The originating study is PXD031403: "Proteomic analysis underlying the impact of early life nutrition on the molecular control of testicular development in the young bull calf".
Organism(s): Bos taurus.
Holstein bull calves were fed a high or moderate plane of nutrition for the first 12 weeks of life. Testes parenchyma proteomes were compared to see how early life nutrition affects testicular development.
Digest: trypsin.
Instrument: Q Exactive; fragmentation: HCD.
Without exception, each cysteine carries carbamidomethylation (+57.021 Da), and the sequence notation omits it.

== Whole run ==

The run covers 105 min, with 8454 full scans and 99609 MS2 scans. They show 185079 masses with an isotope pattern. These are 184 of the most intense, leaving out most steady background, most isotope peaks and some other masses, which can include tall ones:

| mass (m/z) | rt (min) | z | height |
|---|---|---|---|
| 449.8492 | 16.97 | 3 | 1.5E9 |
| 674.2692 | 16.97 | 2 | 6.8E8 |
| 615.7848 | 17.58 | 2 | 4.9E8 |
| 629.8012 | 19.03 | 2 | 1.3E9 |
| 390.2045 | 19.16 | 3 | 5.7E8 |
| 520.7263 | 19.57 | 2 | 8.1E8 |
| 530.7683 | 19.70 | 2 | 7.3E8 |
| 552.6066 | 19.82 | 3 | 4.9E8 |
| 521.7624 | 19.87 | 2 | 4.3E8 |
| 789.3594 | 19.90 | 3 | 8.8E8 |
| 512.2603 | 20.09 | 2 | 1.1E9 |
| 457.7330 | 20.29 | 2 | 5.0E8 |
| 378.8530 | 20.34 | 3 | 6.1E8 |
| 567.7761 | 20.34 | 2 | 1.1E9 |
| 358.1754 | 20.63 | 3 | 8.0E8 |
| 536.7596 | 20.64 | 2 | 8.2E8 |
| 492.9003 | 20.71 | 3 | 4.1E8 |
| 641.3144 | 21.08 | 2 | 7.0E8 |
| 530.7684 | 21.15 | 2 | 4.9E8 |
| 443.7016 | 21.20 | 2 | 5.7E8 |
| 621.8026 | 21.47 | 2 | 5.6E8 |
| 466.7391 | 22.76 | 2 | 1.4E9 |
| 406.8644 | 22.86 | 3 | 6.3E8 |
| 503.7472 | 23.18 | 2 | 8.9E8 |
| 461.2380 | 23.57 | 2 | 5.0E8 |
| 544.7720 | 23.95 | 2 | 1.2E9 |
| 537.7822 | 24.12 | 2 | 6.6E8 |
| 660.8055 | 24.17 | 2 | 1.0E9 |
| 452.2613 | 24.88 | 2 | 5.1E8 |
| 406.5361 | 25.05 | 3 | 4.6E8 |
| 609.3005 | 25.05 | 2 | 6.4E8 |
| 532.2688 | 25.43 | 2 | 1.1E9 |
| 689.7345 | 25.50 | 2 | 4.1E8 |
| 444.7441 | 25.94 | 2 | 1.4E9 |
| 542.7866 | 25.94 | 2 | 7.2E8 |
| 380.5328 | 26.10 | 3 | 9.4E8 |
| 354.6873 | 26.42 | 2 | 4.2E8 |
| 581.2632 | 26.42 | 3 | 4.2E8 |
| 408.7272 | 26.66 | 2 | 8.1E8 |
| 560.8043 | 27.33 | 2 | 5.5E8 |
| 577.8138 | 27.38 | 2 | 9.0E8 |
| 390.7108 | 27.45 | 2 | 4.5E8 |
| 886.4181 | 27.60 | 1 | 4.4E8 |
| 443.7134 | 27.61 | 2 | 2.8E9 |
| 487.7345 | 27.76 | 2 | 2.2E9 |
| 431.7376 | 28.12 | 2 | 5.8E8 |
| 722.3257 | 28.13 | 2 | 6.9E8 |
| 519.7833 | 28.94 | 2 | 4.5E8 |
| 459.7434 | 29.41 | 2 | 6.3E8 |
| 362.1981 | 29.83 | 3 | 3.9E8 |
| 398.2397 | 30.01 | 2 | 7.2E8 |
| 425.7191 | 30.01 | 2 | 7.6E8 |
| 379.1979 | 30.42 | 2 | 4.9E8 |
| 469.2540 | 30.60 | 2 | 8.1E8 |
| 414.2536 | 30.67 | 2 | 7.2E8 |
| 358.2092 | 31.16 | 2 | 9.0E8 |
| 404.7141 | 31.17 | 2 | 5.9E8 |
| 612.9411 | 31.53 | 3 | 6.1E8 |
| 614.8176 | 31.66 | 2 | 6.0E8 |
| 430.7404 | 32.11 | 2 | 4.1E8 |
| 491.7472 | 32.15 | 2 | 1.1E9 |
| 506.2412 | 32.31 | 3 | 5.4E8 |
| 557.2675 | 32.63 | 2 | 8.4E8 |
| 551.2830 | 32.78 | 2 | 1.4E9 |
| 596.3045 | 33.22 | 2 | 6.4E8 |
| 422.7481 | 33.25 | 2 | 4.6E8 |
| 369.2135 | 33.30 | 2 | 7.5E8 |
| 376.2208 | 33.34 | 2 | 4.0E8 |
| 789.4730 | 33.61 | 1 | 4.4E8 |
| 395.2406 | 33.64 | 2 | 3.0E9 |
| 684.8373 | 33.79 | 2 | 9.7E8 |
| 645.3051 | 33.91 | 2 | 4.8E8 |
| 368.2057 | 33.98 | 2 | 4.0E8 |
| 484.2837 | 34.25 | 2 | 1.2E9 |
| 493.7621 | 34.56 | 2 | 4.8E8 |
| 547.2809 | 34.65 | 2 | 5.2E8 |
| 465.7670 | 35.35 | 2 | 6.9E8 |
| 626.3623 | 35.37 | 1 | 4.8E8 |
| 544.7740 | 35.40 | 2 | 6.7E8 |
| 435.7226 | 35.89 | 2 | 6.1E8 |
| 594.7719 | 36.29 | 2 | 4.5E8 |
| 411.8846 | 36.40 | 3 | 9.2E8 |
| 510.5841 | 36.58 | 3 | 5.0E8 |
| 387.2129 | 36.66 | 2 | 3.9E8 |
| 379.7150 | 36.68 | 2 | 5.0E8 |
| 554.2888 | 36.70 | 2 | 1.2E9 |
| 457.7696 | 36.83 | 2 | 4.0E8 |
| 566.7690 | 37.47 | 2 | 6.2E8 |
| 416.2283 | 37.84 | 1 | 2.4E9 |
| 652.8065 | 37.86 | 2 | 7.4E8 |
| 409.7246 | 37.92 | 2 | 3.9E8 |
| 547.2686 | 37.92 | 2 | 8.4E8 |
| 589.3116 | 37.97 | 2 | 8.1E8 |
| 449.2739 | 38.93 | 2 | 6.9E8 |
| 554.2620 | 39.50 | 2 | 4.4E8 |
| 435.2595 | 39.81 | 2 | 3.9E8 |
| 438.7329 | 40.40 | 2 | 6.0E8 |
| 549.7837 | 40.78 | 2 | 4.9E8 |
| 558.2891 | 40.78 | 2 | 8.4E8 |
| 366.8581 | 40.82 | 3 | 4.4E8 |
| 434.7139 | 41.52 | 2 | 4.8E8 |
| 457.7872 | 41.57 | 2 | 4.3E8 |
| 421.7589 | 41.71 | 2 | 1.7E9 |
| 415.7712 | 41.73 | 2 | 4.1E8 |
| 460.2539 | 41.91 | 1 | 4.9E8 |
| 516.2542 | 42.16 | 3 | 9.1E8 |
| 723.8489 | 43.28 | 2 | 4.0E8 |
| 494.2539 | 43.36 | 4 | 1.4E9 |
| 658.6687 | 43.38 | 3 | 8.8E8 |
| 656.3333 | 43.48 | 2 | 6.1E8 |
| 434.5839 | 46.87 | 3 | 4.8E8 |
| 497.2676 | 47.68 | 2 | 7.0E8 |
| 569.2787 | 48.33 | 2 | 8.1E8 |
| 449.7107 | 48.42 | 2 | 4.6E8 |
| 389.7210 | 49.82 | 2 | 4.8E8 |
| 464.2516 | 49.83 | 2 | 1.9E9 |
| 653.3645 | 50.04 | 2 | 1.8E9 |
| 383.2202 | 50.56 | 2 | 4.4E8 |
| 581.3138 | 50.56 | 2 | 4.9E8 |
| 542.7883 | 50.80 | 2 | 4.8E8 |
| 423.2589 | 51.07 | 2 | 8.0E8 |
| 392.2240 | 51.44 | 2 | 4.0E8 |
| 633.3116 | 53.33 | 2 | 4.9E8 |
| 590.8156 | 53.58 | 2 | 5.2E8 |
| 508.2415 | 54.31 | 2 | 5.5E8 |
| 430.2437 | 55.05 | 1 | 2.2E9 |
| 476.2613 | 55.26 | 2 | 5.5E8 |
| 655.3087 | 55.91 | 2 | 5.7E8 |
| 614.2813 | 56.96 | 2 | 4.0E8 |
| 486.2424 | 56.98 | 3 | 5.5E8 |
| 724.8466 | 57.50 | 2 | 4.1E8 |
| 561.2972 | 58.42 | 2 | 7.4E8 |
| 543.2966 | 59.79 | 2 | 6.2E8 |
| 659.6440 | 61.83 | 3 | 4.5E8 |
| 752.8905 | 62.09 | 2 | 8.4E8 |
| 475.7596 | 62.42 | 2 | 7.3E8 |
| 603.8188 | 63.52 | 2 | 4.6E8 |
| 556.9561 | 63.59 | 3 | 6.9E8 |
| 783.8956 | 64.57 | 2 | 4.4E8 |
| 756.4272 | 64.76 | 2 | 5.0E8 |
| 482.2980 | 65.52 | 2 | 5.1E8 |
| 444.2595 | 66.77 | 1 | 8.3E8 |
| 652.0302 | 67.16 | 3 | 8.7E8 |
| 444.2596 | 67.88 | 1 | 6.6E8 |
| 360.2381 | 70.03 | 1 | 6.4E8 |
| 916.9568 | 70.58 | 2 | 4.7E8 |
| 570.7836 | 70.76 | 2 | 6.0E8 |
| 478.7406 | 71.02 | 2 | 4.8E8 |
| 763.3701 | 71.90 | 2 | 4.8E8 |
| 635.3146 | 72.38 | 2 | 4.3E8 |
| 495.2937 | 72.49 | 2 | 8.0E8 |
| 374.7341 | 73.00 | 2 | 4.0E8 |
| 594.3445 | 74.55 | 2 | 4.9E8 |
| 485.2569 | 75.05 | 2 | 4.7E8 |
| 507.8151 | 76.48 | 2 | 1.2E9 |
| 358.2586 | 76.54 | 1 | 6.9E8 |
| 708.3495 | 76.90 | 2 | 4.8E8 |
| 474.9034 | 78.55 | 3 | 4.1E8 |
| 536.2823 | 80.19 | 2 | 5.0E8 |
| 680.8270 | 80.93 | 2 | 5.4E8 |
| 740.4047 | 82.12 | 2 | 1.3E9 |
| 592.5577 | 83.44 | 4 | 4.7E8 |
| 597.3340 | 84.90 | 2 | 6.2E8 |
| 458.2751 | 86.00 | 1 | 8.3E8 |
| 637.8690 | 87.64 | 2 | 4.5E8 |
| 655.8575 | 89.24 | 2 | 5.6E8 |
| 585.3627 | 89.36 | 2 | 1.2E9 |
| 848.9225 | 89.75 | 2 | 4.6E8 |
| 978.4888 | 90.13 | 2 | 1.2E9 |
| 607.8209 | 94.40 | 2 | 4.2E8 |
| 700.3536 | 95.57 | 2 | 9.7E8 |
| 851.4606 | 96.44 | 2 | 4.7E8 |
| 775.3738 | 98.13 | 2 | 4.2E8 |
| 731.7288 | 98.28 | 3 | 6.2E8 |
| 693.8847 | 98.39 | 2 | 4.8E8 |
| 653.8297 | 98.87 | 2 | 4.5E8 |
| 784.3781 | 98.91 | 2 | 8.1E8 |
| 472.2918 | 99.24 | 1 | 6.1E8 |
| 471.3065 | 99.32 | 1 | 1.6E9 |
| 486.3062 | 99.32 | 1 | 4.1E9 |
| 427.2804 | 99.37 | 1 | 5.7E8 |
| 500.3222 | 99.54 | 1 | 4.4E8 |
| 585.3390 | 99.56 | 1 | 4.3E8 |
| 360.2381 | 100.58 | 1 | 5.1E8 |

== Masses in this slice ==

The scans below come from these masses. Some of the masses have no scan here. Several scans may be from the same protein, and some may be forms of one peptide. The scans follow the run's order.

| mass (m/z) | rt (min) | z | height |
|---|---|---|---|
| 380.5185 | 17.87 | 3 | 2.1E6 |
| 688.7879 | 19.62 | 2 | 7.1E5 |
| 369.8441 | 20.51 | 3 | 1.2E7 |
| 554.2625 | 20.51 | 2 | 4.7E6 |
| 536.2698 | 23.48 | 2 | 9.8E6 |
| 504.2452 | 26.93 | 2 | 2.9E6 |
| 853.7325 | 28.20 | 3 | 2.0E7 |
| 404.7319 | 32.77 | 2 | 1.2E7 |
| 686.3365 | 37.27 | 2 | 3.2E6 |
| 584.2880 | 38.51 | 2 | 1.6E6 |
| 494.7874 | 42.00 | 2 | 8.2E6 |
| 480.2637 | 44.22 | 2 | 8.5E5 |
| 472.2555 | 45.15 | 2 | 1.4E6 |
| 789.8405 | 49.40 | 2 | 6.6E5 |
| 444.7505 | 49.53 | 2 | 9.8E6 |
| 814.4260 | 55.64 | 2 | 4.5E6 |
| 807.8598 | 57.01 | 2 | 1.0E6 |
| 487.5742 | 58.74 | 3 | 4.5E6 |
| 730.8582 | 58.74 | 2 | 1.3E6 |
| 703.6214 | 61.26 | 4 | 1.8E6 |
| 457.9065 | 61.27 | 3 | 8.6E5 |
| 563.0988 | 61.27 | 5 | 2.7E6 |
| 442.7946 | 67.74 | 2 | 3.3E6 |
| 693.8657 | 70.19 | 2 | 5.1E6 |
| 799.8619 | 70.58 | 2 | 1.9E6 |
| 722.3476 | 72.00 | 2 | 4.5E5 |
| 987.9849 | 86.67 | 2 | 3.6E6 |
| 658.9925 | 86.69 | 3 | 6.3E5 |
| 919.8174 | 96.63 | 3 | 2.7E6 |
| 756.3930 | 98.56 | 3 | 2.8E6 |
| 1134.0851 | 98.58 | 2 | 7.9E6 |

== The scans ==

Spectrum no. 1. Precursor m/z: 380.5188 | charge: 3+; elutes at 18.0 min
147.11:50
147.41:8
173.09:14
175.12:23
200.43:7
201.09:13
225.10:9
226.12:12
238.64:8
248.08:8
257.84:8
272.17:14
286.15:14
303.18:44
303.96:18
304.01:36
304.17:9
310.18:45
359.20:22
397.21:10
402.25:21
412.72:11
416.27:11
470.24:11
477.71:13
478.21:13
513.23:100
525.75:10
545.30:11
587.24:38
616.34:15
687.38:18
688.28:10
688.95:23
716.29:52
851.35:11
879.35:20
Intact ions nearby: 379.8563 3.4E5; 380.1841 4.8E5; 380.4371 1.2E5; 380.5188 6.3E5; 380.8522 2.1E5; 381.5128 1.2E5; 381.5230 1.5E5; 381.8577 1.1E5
Interpreted peaks: y2 at 303.18, y1 at 175.12, y6 at 687.38, y5 at 616.34, y2-NH3 at 286.15, a2 at 173.09, b2 at 201.09, y8^2+ at 470.24, y4 at 545.30, y7^2+ at 412.72, y3 at 416.27, y9-H2O^2+ at 525.75
Candidate: AEDHAAELQR [99%]
From: Basement membrane-specific heparan sulfate proteoglycan core protein (LAMA1, F1MEG3)

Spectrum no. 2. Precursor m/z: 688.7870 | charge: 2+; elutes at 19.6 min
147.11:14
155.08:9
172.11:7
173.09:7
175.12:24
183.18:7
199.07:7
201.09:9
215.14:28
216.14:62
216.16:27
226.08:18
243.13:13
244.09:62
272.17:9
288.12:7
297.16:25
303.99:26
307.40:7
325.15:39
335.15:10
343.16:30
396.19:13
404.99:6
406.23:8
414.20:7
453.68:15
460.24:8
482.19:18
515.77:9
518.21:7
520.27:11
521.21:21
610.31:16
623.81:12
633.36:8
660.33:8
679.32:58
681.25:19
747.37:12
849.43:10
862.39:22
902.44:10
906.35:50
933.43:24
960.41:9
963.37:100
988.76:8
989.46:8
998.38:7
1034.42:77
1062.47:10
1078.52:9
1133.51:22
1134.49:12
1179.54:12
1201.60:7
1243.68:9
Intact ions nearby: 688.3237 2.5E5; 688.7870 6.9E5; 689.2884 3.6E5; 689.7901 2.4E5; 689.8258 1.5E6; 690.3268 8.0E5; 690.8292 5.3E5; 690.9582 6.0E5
Interpreted peaks: y8 at 963.37, y9 at 1034.42, b2 at 244.09, y7 at 906.35, b3-H2O at 325.15, b3 at 343.16, y1 at 175.12, y4 at 521.21, y5 at 681.25, y8^2+ at 482.19, b2-H2O at 226.08, y7^2+ at 453.68, b4-H2O at 396.19, y2 at 335.15, int. GP at 155.08, b4 at 414.20
Candidate: ENVAGPQCGECR [99%]
From: Basement membrane-specific heparan sulfate proteoglycan core protein (LAMA1, F1MEG3)

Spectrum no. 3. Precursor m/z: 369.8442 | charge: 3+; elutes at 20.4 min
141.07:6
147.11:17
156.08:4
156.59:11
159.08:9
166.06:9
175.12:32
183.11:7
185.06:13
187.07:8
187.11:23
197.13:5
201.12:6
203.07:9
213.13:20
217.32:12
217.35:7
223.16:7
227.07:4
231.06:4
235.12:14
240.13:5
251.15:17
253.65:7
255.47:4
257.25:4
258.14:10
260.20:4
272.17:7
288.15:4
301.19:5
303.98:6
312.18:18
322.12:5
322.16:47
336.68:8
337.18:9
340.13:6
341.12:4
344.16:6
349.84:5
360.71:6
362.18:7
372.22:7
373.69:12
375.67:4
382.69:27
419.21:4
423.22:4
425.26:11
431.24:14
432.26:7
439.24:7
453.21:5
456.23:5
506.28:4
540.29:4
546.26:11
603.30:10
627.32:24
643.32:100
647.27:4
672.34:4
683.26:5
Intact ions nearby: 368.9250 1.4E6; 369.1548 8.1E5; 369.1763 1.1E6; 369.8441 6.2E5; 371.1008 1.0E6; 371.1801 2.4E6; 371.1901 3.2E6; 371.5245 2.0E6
Interpreted peaks: y1 at 175.12, y6^2+ at 382.69, y5 at 627.32, y3^2+ at 213.13, y2 at 312.18, y6-H2O^2+ at 373.69, y2^2+ at 156.59, y3 at 425.26, a2 at 203.07, y7^2+ at 439.24, int. HSD at 340.13, int. DLHS at 453.21, b6 at 683.26, b2 at 231.06, y6^3+ at 255.47, y4 at 540.29
Candidate: DDLHSDLHR [99%]
From: Basement membrane-specific heparan sulfate proteoglycan core protein (LAMA1, F1MEG3)

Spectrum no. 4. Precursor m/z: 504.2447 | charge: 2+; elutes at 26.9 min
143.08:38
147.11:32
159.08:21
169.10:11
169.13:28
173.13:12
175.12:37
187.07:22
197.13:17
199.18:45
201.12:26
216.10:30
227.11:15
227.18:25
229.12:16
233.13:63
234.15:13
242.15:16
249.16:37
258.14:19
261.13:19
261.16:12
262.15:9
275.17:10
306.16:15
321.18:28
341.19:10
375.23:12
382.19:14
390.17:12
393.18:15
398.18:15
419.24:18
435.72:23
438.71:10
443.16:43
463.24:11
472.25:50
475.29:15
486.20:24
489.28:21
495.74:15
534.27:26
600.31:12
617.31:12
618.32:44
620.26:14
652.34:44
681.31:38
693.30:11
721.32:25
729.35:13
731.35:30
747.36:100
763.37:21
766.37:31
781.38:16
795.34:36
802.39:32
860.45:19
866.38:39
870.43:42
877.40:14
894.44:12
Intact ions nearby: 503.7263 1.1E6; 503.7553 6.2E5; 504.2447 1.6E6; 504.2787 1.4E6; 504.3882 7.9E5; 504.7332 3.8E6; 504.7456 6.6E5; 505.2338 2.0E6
Interpreted peaks: y6 at 747.36, a2 at 233.13, y4-NH3 at 472.25, y5 at 618.32, y1 at 175.12, y4 at 489.28, y7 at 860.45, b2 at 261.13, b2-CH4SO at 197.13, parent-NH3^2+ at 495.74, y6-H2O at 729.35, b3 at 390.17, y5-H2O at 600.31, y3 at 375.23, y2 at 262.15
Candidate: M[Oxidation]LEENLSR [99%]
From: Basement membrane-specific heparan sulfate proteoglycan core protein (LAMA1, F1MEG3)
Likely also present: AAANM[Oxidation]DLMR (2+), giving b2 at 143.08, y2 at 306.16, y3 at 419.24, y4 at 534.27, y5 at 681.31, y6 at 795.34, y7 at 866.38

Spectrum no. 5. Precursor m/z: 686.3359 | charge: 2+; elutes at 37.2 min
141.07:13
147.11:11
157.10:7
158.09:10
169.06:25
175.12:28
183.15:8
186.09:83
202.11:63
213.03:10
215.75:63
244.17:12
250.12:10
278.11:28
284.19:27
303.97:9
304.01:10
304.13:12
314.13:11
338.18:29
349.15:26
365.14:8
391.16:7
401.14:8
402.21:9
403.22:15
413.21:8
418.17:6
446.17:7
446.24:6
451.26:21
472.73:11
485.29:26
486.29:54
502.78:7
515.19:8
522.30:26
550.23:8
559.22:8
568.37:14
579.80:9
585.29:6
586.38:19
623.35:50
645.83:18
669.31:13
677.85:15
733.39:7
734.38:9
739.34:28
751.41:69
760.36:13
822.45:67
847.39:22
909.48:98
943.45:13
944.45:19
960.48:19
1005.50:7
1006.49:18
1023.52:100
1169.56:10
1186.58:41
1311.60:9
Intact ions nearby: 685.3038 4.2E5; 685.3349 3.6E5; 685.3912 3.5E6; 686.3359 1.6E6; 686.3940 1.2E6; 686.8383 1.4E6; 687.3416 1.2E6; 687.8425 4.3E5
Interpreted peaks: y9 at 1023.52, y8 at 909.48, b2 at 186.09, y6 at 751.41, y7 at 822.45, y5 at 623.35, y10 at 1186.58, y2 at 338.18, y1 at 175.12, int. NY at 278.11, y4 at 522.30, b3 at 349.15, b2-NH3 at 169.06, y3 at 451.26, y9-NH3 at 1006.49, y7-NH3^2+ at 403.22, y10-NH3 at 1169.56, a2 at 158.09, int. NY-CO at 250.12, y6-NH3 at 734.38, int. YNS at 365.14, b5 at 550.23, y6-H2O at 733.39, b4-NH3 at 446.17, y9-H2O at 1005.50, y10-NH3^2+ at 585.29, y8-H2O^2+ at 446.24
Candidate: ANYNSAQTALYR [99%]
From: Basement membrane-specific heparan sulfate proteoglycan core protein (LAMA1, F1MEG3)

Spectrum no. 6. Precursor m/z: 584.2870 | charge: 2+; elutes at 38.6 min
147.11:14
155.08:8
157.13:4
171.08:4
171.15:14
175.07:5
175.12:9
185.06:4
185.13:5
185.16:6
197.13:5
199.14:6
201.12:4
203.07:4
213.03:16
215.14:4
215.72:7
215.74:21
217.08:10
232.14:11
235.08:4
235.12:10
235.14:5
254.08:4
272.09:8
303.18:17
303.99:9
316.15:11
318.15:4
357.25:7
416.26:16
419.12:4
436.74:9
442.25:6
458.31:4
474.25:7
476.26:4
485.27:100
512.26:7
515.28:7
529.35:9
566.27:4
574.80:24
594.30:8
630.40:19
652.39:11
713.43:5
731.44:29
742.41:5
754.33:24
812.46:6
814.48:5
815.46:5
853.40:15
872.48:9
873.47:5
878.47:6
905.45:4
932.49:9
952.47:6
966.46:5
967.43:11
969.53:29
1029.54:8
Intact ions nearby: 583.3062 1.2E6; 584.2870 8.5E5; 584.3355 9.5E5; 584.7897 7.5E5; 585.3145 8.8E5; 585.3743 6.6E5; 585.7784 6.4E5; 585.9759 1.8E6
Interpreted peaks: y7 at 731.44, y6 at 630.40, y3 at 303.18, y4 at 416.26, y2 at 232.14, y5 at 529.35, y1 at 175.12, b3-H2O at 272.09, y9-H2O^2+ at 474.25, y8 at 878.47, a2 at 175.07, y8-CH4SO at 814.48, y7-H2O at 713.43, b2 at 203.07, b4-H2O at 419.12, b2-H2O at 185.06
Candidate: DSSM[Oxidation]TTLLAGR [99%]
From: Basement membrane-specific heparan sulfate proteoglycan core protein (LAMA1, F1MEG3)
Likely also present: TDVVCGFQSR (2+), giving b2 at 217.08, b3 at 316.15, y5 at 594.30, y6 at 754.33, y7 at 853.40, y8 at 952.47

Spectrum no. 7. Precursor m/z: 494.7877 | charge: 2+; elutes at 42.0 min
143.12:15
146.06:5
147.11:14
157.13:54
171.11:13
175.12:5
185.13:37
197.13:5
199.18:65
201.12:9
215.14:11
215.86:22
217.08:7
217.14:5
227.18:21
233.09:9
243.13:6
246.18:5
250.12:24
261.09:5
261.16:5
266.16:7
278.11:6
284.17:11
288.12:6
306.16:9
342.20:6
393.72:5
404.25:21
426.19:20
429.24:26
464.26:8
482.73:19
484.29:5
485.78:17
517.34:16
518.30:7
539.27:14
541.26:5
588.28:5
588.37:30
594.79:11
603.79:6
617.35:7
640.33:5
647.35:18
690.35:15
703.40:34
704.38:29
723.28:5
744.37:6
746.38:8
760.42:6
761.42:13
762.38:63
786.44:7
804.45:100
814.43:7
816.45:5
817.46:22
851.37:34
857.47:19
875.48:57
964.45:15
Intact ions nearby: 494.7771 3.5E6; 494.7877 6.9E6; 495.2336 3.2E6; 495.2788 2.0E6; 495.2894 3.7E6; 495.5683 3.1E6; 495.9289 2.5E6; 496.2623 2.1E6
Interpreted peaks: y8 at 804.45, y9 at 875.48, a2 at 157.13, b2 at 185.13, y7 at 703.40, y6 at 588.37, y9-H2O^2+ at 429.24, y4 at 404.25, y9-H2O at 857.47, parent-H2O^2+ at 485.78, y5 at 517.34, int. LG-CO at 143.12, y1 at 147.11, int. LG at 171.11, int. TV at 201.12, int. TD at 217.08, y8-H2O at 786.44, int. ATD at 288.12, y8-H2O^2+ at 393.72, y2 at 246.18
Candidate: LATDALGTVK [99%]
From: Basement membrane-specific heparan sulfate proteoglycan core protein (LAMA1, F1MEG3)

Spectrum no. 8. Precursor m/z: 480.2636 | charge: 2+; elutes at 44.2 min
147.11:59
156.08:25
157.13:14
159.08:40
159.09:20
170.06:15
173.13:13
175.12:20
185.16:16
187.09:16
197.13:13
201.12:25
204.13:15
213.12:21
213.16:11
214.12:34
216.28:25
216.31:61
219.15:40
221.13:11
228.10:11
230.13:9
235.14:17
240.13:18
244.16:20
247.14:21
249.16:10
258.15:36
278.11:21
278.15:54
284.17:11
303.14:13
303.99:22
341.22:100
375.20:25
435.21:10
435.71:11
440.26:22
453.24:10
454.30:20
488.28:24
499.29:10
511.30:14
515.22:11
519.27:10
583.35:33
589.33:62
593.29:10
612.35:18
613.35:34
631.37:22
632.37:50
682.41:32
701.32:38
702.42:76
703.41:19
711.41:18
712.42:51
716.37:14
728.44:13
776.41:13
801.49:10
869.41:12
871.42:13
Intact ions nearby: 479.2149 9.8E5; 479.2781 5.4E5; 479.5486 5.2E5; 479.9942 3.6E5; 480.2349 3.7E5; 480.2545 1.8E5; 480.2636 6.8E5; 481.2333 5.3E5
Interpreted peaks: y3 at 341.22, y1 at 147.11, y5 at 583.35, y6 at 682.41, b3 at 278.11, y2 at 244.16, y4 at 454.30
Candidate: GGYVELPPK [99%]
From: Basement membrane-specific heparan sulfate proteoglycan core protein (LAMA1, F1MEG3)
Likely also present: FVVTAPPAR (2+), giving y1 at 175.12, b2 at 247.14, y4 at 440.26, y5 at 511.30, y6 at 612.35, y7 at 711.41

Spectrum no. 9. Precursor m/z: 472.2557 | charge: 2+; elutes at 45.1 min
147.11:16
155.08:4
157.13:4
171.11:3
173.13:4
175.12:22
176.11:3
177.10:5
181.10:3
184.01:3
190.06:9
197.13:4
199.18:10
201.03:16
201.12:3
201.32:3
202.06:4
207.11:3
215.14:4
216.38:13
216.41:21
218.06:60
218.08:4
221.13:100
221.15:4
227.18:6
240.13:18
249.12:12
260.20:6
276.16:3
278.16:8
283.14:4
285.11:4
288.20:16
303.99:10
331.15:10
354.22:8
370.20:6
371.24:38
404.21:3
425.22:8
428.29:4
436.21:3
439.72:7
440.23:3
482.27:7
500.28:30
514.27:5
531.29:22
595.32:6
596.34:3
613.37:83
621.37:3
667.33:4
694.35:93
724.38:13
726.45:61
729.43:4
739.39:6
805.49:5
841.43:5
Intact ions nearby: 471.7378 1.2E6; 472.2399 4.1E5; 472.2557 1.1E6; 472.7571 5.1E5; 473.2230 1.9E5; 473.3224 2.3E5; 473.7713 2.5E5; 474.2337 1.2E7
Interpreted peaks: y5 at 613.37, y6 at 726.45, b2 at 218.06, y3 at 371.24, y4 at 500.28, y1 at 175.12, b3 at 331.15, a2 at 190.06, y3-NH3 at 354.22, y4-H2O at 482.27, y5-NH3 at 596.34
Candidate: GCILEPVR [99%]
From: Basement membrane-specific heparan sulfate proteoglycan core protein (LAMA1, F1MEG3)

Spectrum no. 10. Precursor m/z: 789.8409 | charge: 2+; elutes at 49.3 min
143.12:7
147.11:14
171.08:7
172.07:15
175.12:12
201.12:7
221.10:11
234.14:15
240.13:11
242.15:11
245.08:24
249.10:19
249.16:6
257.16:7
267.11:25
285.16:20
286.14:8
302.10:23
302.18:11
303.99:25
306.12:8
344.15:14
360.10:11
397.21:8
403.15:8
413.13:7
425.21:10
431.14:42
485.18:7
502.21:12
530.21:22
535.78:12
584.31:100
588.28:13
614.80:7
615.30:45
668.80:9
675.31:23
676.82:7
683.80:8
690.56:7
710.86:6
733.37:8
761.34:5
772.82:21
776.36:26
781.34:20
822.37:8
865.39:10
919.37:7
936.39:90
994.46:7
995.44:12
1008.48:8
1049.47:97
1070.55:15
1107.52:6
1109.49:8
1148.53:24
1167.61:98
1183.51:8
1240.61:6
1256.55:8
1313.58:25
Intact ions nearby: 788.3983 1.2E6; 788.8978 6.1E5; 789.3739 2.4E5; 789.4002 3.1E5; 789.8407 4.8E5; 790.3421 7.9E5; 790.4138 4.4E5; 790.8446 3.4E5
Interpreted peaks: y8 at 1049.47, y7 at 936.39, b4 at 431.14, y6 at 776.36, y9 at 1148.53, y5 at 675.31, b3 at 302.10, b5 at 530.21, int. DEV at 344.15, y4 at 588.28, a5 at 502.21, y1 at 175.12, int. DDE at 360.10, y3 at 425.21, a4 at 403.15, b4-H2O at 413.13, y7-NH3 at 919.37
Candidate: ADDEVICTSYYSR [99%]
From: Basement membrane-specific heparan sulfate proteoglycan core protein (LAMA1, F1MEG3)
Likely also present: GNIQPPNTEGNIGIR (2+), giving b2 at 172.07, b3 at 285.16, b10 at 1008.48, y10 at 1070.55, y11 at 1167.61

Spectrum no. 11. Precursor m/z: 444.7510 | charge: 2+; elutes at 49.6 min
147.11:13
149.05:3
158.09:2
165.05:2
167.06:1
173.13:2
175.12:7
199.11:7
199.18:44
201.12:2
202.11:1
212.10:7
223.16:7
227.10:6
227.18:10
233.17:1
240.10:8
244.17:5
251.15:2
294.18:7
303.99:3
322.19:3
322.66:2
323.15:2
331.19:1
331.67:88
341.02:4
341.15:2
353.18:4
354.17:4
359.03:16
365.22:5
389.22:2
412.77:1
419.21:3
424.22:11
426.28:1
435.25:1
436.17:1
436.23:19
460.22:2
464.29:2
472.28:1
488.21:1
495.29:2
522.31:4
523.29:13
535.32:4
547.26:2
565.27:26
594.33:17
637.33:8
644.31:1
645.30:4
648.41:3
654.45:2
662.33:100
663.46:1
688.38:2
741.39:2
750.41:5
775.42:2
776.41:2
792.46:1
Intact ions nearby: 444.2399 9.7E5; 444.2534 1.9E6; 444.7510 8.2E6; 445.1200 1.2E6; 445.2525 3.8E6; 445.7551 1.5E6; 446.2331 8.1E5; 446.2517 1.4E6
Interpreted peaks: y5 at 662.33, y5^2+ at 331.67, a2 at 199.18, y4 at 565.27, y3 at 436.23, b2 at 227.18, int. PE-CO at 199.11, y1 at 175.12, int. PE at 227.10, y5-NH3 at 645.30, y3-NH3 at 419.21, y2 at 322.19, y5-H2O^2+ at 322.66, int. PEN at 341.15, y4-H2O at 547.26, y5-NH3^2+ at 323.15, y1-NH3 at 158.09, int. PENF at 488.21, y5-H2O at 644.31
Candidate: LLPENFR [99%]
From: Basement membrane-specific heparan sulfate proteoglycan core protein (LAMA1, F1MEG3)

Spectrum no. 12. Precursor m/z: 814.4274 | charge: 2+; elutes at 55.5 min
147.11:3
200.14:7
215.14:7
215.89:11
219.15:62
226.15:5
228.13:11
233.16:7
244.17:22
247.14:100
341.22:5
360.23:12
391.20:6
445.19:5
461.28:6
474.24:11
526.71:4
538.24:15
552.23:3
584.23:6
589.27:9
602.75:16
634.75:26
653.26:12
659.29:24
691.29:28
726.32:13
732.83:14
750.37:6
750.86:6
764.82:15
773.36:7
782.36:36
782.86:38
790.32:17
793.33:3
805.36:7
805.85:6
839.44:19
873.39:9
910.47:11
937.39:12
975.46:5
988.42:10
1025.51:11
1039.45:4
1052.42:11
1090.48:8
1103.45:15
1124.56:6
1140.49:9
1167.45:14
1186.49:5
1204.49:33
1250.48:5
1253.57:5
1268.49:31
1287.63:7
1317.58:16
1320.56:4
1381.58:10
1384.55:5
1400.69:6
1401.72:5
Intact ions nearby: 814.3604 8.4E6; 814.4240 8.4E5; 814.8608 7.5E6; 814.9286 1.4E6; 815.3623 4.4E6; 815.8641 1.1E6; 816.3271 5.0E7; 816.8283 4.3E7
Interpreted peaks: y8 at 839.44, y10 at 1025.51, b2 at 228.13, y9 at 910.47, a2 at 200.14, y12 at 1287.63, y11 at 1124.56, y13 at 1400.69, b3 at 341.22
Candidate: QVIYVDAPAPENGVR [90%]
From: Basement membrane-specific heparan sulfate proteoglycan core protein (LAMA1, F1MEG3)
Likely also present: VFITDDFHDM[Oxidation]M[Oxidation]PK (2+), giving y1 at 147.11, y2 at 244.17, b2 at 247.14, b3 at 360.23, y3 at 391.20, b4 at 461.28, y4 at 538.24, y5 at 653.26, y6 at 790.32, y7 at 937.39, b8 at 975.46, y8 at 1052.42, b9 at 1090.48, y9 at 1167.45, y10 at 1268.49, y11 at 1381.58, b11 at 1384.55

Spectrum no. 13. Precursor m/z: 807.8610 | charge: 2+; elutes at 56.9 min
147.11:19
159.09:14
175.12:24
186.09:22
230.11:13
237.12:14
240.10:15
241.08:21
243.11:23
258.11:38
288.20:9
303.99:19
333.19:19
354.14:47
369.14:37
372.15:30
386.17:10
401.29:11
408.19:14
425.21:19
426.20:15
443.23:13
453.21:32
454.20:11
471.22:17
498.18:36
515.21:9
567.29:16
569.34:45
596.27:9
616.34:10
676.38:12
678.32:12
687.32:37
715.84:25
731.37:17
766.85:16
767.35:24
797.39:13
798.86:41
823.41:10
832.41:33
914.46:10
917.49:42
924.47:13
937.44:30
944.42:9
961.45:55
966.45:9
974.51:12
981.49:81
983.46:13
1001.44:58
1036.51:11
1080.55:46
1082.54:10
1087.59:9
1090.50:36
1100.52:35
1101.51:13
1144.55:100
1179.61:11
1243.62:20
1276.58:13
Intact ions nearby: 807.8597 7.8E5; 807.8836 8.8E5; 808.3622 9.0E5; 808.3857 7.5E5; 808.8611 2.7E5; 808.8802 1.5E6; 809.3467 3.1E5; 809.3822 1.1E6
Interpreted peaks: y8 at 1001.44, parent-H2O^2+ at 798.86, b2 at 258.11, b3-NH3 at 369.14, b4-NH3 at 498.18, y9 at 1100.52, y8-CH4SO at 937.44, b2-NH3 at 241.08, y1 at 147.11, y2 at 333.19, y4 at 567.29, b2-H2O at 240.10, imm(W) at 159.09, y6 at 797.39, a2 at 230.11, y5-H2O at 678.32, y9-CH4SO at 1036.51, b3 at 386.17, y7 at 944.42, b5-H2O at 596.27, b4 at 515.21
Candidate: QEQEVGM[Oxidation]TESFWK [99%]
From: Basement membrane-specific heparan sulfate proteoglycan core protein (LAMA1, F1MEG3)

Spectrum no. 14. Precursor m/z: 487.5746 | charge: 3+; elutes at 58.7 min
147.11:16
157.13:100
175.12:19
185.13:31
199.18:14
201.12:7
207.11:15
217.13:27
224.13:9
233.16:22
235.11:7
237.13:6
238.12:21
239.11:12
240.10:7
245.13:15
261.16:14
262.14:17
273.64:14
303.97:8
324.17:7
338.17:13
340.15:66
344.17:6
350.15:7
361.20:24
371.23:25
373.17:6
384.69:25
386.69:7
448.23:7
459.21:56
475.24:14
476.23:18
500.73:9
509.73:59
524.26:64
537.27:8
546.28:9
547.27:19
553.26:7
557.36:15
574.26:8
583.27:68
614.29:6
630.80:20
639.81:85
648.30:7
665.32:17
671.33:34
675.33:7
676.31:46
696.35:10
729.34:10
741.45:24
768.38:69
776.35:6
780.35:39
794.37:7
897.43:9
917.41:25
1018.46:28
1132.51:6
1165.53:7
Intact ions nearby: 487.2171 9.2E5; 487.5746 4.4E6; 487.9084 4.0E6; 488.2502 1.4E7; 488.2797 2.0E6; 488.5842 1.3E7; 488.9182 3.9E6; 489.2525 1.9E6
Interpreted peaks: y5 at 768.38, y3 at 524.26, b6-NH3 at 676.31, y4 at 671.33, y5^2+ at 384.69, y2 at 361.20, b4-H2O^2+ at 238.12, b5-NH3 at 547.27, y1 at 175.12, b4-NH3 at 476.23, b4-H2O at 475.24, b5-H2O^2+ at 273.64, b6-H2O^2+ at 338.17, b2-H2O at 239.11, b5-H2O at 546.28, y6 at 897.43, b7-H2O^2+ at 386.69, b2-NH3 at 240.10, b6-H2O at 675.33, y8^2+ at 553.26, y2-NH3 at 344.17
Candidate: QQVHAEPFYWR [99%]
From: Basement membrane-specific heparan sulfate proteoglycan core protein (LAMA1, F1MEG3)

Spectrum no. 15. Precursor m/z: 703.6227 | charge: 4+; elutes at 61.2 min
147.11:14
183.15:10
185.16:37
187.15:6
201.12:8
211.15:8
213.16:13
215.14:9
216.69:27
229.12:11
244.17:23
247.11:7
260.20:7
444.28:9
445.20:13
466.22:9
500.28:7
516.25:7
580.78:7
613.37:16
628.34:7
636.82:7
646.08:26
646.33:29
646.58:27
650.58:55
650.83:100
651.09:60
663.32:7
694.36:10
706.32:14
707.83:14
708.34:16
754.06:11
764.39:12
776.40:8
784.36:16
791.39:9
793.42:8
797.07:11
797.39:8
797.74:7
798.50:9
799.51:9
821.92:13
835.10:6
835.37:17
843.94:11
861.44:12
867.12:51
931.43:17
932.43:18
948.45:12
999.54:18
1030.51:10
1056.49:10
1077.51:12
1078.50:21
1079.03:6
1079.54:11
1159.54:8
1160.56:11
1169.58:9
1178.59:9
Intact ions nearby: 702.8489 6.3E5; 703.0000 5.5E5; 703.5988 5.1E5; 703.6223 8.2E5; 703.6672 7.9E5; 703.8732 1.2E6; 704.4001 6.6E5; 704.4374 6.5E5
Interpreted peaks: y24^4+ isotope at 650.83, y24^4+ 2nd isotope at 651.09, y24^4+ at 650.58, y24^3+ at 867.12, a2 at 185.16, y18^3+ at 646.33, y2 at 244.17, y1 at 147.11, b2 at 213.16, y22^3+ at 797.07, y16^2+ at 843.94, y21^3+ at 754.06, y4 at 444.28, y15^2+ at 793.42, y12^2+ at 636.82, y14^3+ at 500.28
Candidate: LVPLEHGEIHTSLINGRPSSDDLSPK [90%]
From: Basement membrane-specific heparan sulfate proteoglycan core protein (LAMA1, F1MEG3)

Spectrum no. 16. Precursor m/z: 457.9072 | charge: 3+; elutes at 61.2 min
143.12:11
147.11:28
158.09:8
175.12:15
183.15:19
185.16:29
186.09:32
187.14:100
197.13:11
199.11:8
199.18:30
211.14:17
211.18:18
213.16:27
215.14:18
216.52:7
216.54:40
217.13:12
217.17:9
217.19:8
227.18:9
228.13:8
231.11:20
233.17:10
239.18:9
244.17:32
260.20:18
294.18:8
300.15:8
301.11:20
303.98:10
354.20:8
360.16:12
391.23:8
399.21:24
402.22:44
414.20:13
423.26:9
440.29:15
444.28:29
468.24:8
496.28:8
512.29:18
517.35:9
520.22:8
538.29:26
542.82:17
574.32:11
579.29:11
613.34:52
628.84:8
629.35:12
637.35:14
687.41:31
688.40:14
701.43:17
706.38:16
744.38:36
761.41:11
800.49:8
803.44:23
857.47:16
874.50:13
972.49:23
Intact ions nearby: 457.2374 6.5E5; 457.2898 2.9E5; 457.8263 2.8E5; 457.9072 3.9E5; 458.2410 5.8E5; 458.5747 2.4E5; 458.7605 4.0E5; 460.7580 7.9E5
Interpreted peaks: a2 at 187.14, y5 at 613.34, y6 at 744.38, y3 at 399.21, y8 at 972.49, int. NAD at 301.11, b2 at 215.14, y4 at 512.29, y7 at 857.47, y1 at 175.12, int. LNAD at 414.20, y10^2+ at 579.29, b2-H2O at 197.13, y1-NH3 at 158.09, int. ADL at 300.15
Candidate: TLNADLMTLSHR [99%]
From: Basement membrane-specific heparan sulfate proteoglycan core protein (LAMA1, F1MEG3)

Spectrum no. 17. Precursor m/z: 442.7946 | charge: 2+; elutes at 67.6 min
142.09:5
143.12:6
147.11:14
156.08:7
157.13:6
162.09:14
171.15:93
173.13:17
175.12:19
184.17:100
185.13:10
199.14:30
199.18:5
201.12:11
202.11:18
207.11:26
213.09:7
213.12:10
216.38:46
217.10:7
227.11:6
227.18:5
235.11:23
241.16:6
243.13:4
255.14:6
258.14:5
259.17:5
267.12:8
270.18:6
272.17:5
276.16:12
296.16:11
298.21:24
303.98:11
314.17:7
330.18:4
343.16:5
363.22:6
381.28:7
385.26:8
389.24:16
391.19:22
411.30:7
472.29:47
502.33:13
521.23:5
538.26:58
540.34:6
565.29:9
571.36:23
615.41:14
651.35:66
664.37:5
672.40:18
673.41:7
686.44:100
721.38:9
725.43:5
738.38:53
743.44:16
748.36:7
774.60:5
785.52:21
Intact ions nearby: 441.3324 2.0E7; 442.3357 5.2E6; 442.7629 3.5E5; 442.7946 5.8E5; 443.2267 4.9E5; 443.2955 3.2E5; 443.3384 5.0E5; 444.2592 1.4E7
Interpreted peaks: y6 at 686.44, a2 at 171.15, b2 at 199.14, int. ALL at 298.21, y7 at 785.52, y3 at 389.24, y1 at 147.11, y5 at 615.41, y4 at 502.33, y2 at 276.16, int. ALLL at 411.30, b3 at 270.18, y2-H2O at 258.14
Candidate: VVALLLEK [99%]
From: Basement membrane-specific heparan sulfate proteoglycan core protein (LAMA1, F1MEG3)

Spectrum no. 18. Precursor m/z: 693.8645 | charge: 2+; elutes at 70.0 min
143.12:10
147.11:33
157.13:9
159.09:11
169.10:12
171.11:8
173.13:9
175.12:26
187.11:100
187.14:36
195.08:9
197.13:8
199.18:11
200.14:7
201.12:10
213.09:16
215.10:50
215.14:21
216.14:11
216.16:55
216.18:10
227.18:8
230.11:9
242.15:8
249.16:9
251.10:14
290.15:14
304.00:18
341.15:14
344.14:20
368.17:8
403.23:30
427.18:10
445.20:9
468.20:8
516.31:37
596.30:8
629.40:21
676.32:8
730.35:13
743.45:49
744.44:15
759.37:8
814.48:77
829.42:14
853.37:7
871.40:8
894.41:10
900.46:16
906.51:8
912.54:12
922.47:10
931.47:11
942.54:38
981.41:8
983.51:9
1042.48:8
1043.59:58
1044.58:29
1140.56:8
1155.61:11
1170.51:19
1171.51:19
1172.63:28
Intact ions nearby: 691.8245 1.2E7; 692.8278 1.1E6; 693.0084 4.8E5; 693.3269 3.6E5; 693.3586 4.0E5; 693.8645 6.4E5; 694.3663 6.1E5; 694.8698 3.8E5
Interpreted peaks: a2 at 187.11, y7 at 814.48, y9 at 1043.59, b2 at 215.10, y6 at 743.45, y8 at 942.54, y4 at 516.31, y3 at 403.23, y10 at 1172.63, y1 at 175.12, y5 at 629.40, b3 at 344.14, y2 at 290.15, int. LL-CO at 199.18, y10-NH3 at 1155.61, b4-H2O at 427.18, int. TQ at 230.11, b4 at 445.20, int. LL at 227.18
Candidate: DVETQANLLLDR [99%]
From: Basement membrane-specific heparan sulfate proteoglycan core protein (LAMA1, F1MEG3)

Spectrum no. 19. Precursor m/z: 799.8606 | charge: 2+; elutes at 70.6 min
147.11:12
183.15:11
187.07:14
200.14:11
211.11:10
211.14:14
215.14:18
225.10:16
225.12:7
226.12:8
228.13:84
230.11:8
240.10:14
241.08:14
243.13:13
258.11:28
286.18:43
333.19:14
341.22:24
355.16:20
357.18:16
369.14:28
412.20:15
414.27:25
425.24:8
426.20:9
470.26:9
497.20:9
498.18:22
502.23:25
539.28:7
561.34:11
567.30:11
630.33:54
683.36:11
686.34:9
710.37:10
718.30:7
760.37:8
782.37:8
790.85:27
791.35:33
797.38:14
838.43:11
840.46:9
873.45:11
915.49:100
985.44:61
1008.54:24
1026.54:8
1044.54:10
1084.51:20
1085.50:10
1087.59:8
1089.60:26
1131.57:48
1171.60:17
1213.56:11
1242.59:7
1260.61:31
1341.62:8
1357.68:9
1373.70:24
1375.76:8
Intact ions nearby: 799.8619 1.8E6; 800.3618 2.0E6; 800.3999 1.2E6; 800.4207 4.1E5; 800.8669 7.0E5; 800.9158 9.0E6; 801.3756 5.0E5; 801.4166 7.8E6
Relative to scan 13, the neutral mass is about 16.00 Da lighter. Shared peaks include that scan's b2, y1, y2, y4 and y6. Moved by the same mass: scan 13's y8 to 985.44, y9 to 1084.51.
Interpreted peaks: y8 at 985.44, parent-NH3^2+ at 791.35, b2 at 258.11, b3-NH3 at 369.14, parent-H2O^2+ at 790.85, b4-NH3 at 498.18, y9 at 1084.51, int. QEV at 357.18, b2-NH3 at 241.08, b2-H2O at 240.10, y6 at 797.38, y2 at 333.19, y1 at 147.11, y10 at 1213.56, y4 at 567.30, b4-H2O at 497.20, y11 at 1341.62, a2 at 230.11
Candidate: QEQEVGMTESFWK [99%]
From: Basement membrane-specific heparan sulfate proteoglycan core protein (LAMA1, F1MEG3)
Likely also present: ELGEYGLQAYTEVK (2+), giving b2 at 243.13, y6 at 710.37, y7 at 838.43, y9 at 1008.54, y10 at 1171.60

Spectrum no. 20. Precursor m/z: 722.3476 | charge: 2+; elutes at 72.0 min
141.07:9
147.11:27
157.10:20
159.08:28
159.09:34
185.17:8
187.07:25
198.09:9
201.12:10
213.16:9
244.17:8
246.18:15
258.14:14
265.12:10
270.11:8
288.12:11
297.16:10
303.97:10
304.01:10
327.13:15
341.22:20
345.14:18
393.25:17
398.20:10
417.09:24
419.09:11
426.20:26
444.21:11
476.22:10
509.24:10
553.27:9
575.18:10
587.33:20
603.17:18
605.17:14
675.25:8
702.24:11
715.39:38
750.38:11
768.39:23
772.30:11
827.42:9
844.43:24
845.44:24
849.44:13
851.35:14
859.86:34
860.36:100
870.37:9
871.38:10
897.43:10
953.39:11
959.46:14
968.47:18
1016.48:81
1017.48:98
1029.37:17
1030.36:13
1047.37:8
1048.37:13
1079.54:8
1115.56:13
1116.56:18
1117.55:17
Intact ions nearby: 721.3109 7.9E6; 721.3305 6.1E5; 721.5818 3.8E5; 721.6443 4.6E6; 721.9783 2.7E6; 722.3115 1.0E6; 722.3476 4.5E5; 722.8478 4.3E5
Relative to scan 14, this peptide measures about 17.02 Da lighter. Shared peaks include scan 14's y5, y6 and y8^2+.
Interpreted peaks: imm(W) at 159.09, y5 at 768.39, y7 at 968.47, y6 at 897.43, y8^2+ at 553.27
Candidate: [Gln->pyro-Glu]-QQVHAEPFYWR [90%]
From: Basement membrane-specific heparan sulfate proteoglycan core protein (LAMA1, F1MEG3)

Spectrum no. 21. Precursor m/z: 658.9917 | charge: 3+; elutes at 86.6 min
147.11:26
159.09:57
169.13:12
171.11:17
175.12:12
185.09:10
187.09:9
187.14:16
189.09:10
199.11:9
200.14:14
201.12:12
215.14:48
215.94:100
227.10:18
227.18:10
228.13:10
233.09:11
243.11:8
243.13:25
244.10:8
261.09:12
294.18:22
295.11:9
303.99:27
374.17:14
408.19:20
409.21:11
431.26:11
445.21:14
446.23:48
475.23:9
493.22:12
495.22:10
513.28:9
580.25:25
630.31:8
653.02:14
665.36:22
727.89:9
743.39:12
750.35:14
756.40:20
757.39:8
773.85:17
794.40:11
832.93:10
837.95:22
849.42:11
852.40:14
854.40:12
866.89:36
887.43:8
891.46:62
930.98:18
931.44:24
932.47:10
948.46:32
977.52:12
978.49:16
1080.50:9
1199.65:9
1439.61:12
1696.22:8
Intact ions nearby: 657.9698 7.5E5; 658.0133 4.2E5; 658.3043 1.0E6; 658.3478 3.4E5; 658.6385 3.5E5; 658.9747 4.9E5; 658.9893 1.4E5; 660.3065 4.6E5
Interpreted peaks: y8 at 891.46, imm(W) at 159.09, b2 at 215.14, y8^2+ at 446.23, y1 at 147.11, y16^2+ at 931.44, y6 at 665.36, a2 at 187.14, y4 at 431.26, y7 at 794.40
Candidate: LTSQYYWAAPEAYLGNK [90%]
From: Basement membrane-specific heparan sulfate proteoglycan core protein (LAMA1, F1MEG3)
Likely also present: EMFPFEAATPTGISASCR (3+), giving y1 at 175.12, b2 at 261.09, y4 at 493.22, y5 at 580.25, y7 at 750.35, y9 at 948.46

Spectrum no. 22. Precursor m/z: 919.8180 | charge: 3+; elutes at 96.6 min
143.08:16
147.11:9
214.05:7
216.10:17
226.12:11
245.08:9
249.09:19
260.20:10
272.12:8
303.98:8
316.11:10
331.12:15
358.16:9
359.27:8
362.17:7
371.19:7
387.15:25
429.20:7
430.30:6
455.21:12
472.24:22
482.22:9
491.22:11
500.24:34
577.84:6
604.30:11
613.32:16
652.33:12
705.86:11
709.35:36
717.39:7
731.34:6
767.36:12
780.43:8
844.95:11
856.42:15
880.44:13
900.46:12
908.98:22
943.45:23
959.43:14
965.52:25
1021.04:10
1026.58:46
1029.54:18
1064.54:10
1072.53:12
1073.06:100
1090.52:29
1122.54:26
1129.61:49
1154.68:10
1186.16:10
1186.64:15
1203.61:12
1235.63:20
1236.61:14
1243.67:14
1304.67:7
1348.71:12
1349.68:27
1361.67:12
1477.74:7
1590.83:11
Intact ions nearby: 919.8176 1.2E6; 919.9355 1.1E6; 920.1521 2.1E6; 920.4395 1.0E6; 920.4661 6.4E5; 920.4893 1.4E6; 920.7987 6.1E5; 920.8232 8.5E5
Interpreted peaks: y18^2+ at 1073.06, y19^2+ at 1129.61, y9 at 1026.58, b5 at 500.24, b4 at 387.15, y16^2+ at 965.52, y15^2+ at 908.98, a5 at 472.24, y17^2+ at 1029.54, b6 at 613.32, b2 at 143.08, y21^2+ at 1243.67, y15-NH3^2+ at 900.46, y14^2+ at 844.95, int. PQ at 226.12, y2 at 260.20, y17-NH3^2+ at 1021.04, y20^2+ at 1186.16, y18-NH3^2+ at 1064.54, y10 at 1154.68, int. AED at 316.11, b5-H2O at 482.22, int. ED at 245.08, int. EDL at 358.16, y1 at 147.11, b3 at 272.12, y13^2+ at 780.43, y3 at 359.27, int. IQE at 371.19, int. AEDL at 429.20, y4 at 430.30, y10^2+ at 577.84
Candidate: AAEDLLSQIQENYQKPQEELAVLK [99%]
From: Basement membrane-specific heparan sulfate proteoglycan core protein (LAMA1, F1MEG3)
Likely also present: SQDFGTLFSFPSYSQK (2+), giving b2 at 216.10, b3 at 331.12, y6 at 709.35, y7 at 856.42, y8 at 943.45, y9 at 1090.52, y12 at 1361.67

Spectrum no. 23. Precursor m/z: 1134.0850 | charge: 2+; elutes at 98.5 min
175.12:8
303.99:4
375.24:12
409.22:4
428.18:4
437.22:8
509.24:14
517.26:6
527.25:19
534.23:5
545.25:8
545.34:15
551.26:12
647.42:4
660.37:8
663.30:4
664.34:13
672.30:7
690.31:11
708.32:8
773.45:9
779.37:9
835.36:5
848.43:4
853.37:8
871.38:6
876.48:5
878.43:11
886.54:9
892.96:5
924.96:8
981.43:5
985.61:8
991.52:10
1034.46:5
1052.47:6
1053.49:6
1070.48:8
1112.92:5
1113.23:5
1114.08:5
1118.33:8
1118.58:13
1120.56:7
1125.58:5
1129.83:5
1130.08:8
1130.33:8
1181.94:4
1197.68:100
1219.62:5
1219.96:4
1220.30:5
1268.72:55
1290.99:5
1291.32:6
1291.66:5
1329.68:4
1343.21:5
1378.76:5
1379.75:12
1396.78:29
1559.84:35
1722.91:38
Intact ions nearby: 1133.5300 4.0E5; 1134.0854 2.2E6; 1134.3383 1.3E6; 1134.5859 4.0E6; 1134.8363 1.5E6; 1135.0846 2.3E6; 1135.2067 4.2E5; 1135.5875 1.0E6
Interpreted peaks: y11 at 1197.68, y12 at 1268.72, y15 at 1722.91, y14 at 1559.84, y13 at 1396.78, b6-H2O at 527.25, y5 at 545.34, y13-NH3 at 1379.75, y3 at 375.24, b7-H2O at 690.31, y8 at 886.54, y7 at 773.45, y9 at 985.61, y6 at 660.37, b10 at 1070.48, b6 at 545.25, b8-H2O at 853.37, b7 at 708.32, y1 at 175.12, b10-H2O at 1052.47, b8 at 871.38, a6 at 517.26, b9-H2O at 981.43, y13-H2O at 1378.76, b5-H2O at 428.18
Candidate: GTTEGVYYQAPDVLLDAVTVR [99%]
From: Basement membrane-specific heparan sulfate proteoglycan core protein (LAMA1, F1MEG3)

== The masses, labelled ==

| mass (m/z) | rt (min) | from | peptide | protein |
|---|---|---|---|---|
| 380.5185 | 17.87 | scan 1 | AEDHAAELQR | LAMA1 |
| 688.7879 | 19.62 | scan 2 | ENVAGPQCGECR | LAMA1 |
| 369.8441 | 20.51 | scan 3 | DDLHSDLHR | LAMA1 |
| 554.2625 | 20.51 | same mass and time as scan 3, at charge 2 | DDLHSDLHR | LAMA1 |
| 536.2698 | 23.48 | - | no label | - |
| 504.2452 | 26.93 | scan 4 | M[Oxidation]LEENLSR | LAMA1 |
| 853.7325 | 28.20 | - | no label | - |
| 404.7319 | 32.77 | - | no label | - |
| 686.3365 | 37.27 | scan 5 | ANYNSAQTALYR | LAMA1 |
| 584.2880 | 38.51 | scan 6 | DSSM[Oxidation]TTLLAGR | LAMA1 |
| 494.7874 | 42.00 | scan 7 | LATDALGTVK | LAMA1 |
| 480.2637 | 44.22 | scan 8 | GGYVELPPK | LAMA1 |
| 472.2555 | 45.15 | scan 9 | GCILEPVR | LAMA1 |
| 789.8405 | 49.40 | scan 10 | ADDEVICTSYYSR | LAMA1 |
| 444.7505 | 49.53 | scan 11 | LLPENFR | LAMA1 |
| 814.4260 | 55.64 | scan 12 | QVIYVDAPAPENGVR | LAMA1 |
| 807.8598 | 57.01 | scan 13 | QEQEVGM[Oxidation]TESFWK | LAMA1 |
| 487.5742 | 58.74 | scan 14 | QQVHAEPFYWR | LAMA1 |
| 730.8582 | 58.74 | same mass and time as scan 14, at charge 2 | QQVHAEPFYWR | LAMA1 |
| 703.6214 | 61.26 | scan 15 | LVPLEHGEIHTSLINGRPSSDDLSPK | LAMA1 |
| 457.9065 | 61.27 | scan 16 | TLNADLMTLSHR | LAMA1 |
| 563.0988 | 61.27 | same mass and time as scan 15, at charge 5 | LVPLEHGEIHTSLINGRPSSDDLSPK | LAMA1 |
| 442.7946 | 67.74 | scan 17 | VVALLLEK | LAMA1 |
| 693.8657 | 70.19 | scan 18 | DVETQANLLLDR | LAMA1 |
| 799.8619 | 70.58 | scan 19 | QEQEVGMTESFWK | LAMA1 |
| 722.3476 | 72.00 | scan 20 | [Gln->pyro-Glu]-QQVHAEPFYWR | LAMA1 |
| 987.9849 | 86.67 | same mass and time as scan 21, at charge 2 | LTSQYYWAAPEAYLGNK | LAMA1 |
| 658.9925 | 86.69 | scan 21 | LTSQYYWAAPEAYLGNK | LAMA1 |
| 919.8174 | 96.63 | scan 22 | AAEDLLSQIQENYQKPQEELAVLK | LAMA1 |
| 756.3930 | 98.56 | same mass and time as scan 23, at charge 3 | GTTEGVYYQAPDVLLDAVTVR | LAMA1 |
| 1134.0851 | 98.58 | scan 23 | GTTEGVYYQAPDVLLDAVTVR | LAMA1 |

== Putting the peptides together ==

- Scans 1, 2, 3, 4, 5, 6, 7, 8, 9, 10, 11, 12, 13, 14, 15, 16, 17, 18, 19, 20, 21, 22 and 23: 21 peptides of Basement membrane-specific heparan sulfate proteoglycan core protein (LAMA1, F1MEG3). These scans cover residues 180-218, 237-248, 416-424, 567-583, 644-650, 677-688, 1125-1136, 1192-1223, 1271-1298, 1357-1364, 1728-1751, 1875-1884, 1923-1932, 2063-2073, 2077-2088, 2094-2101, 2484-2491 and 2498-2506 of its 3089 residues.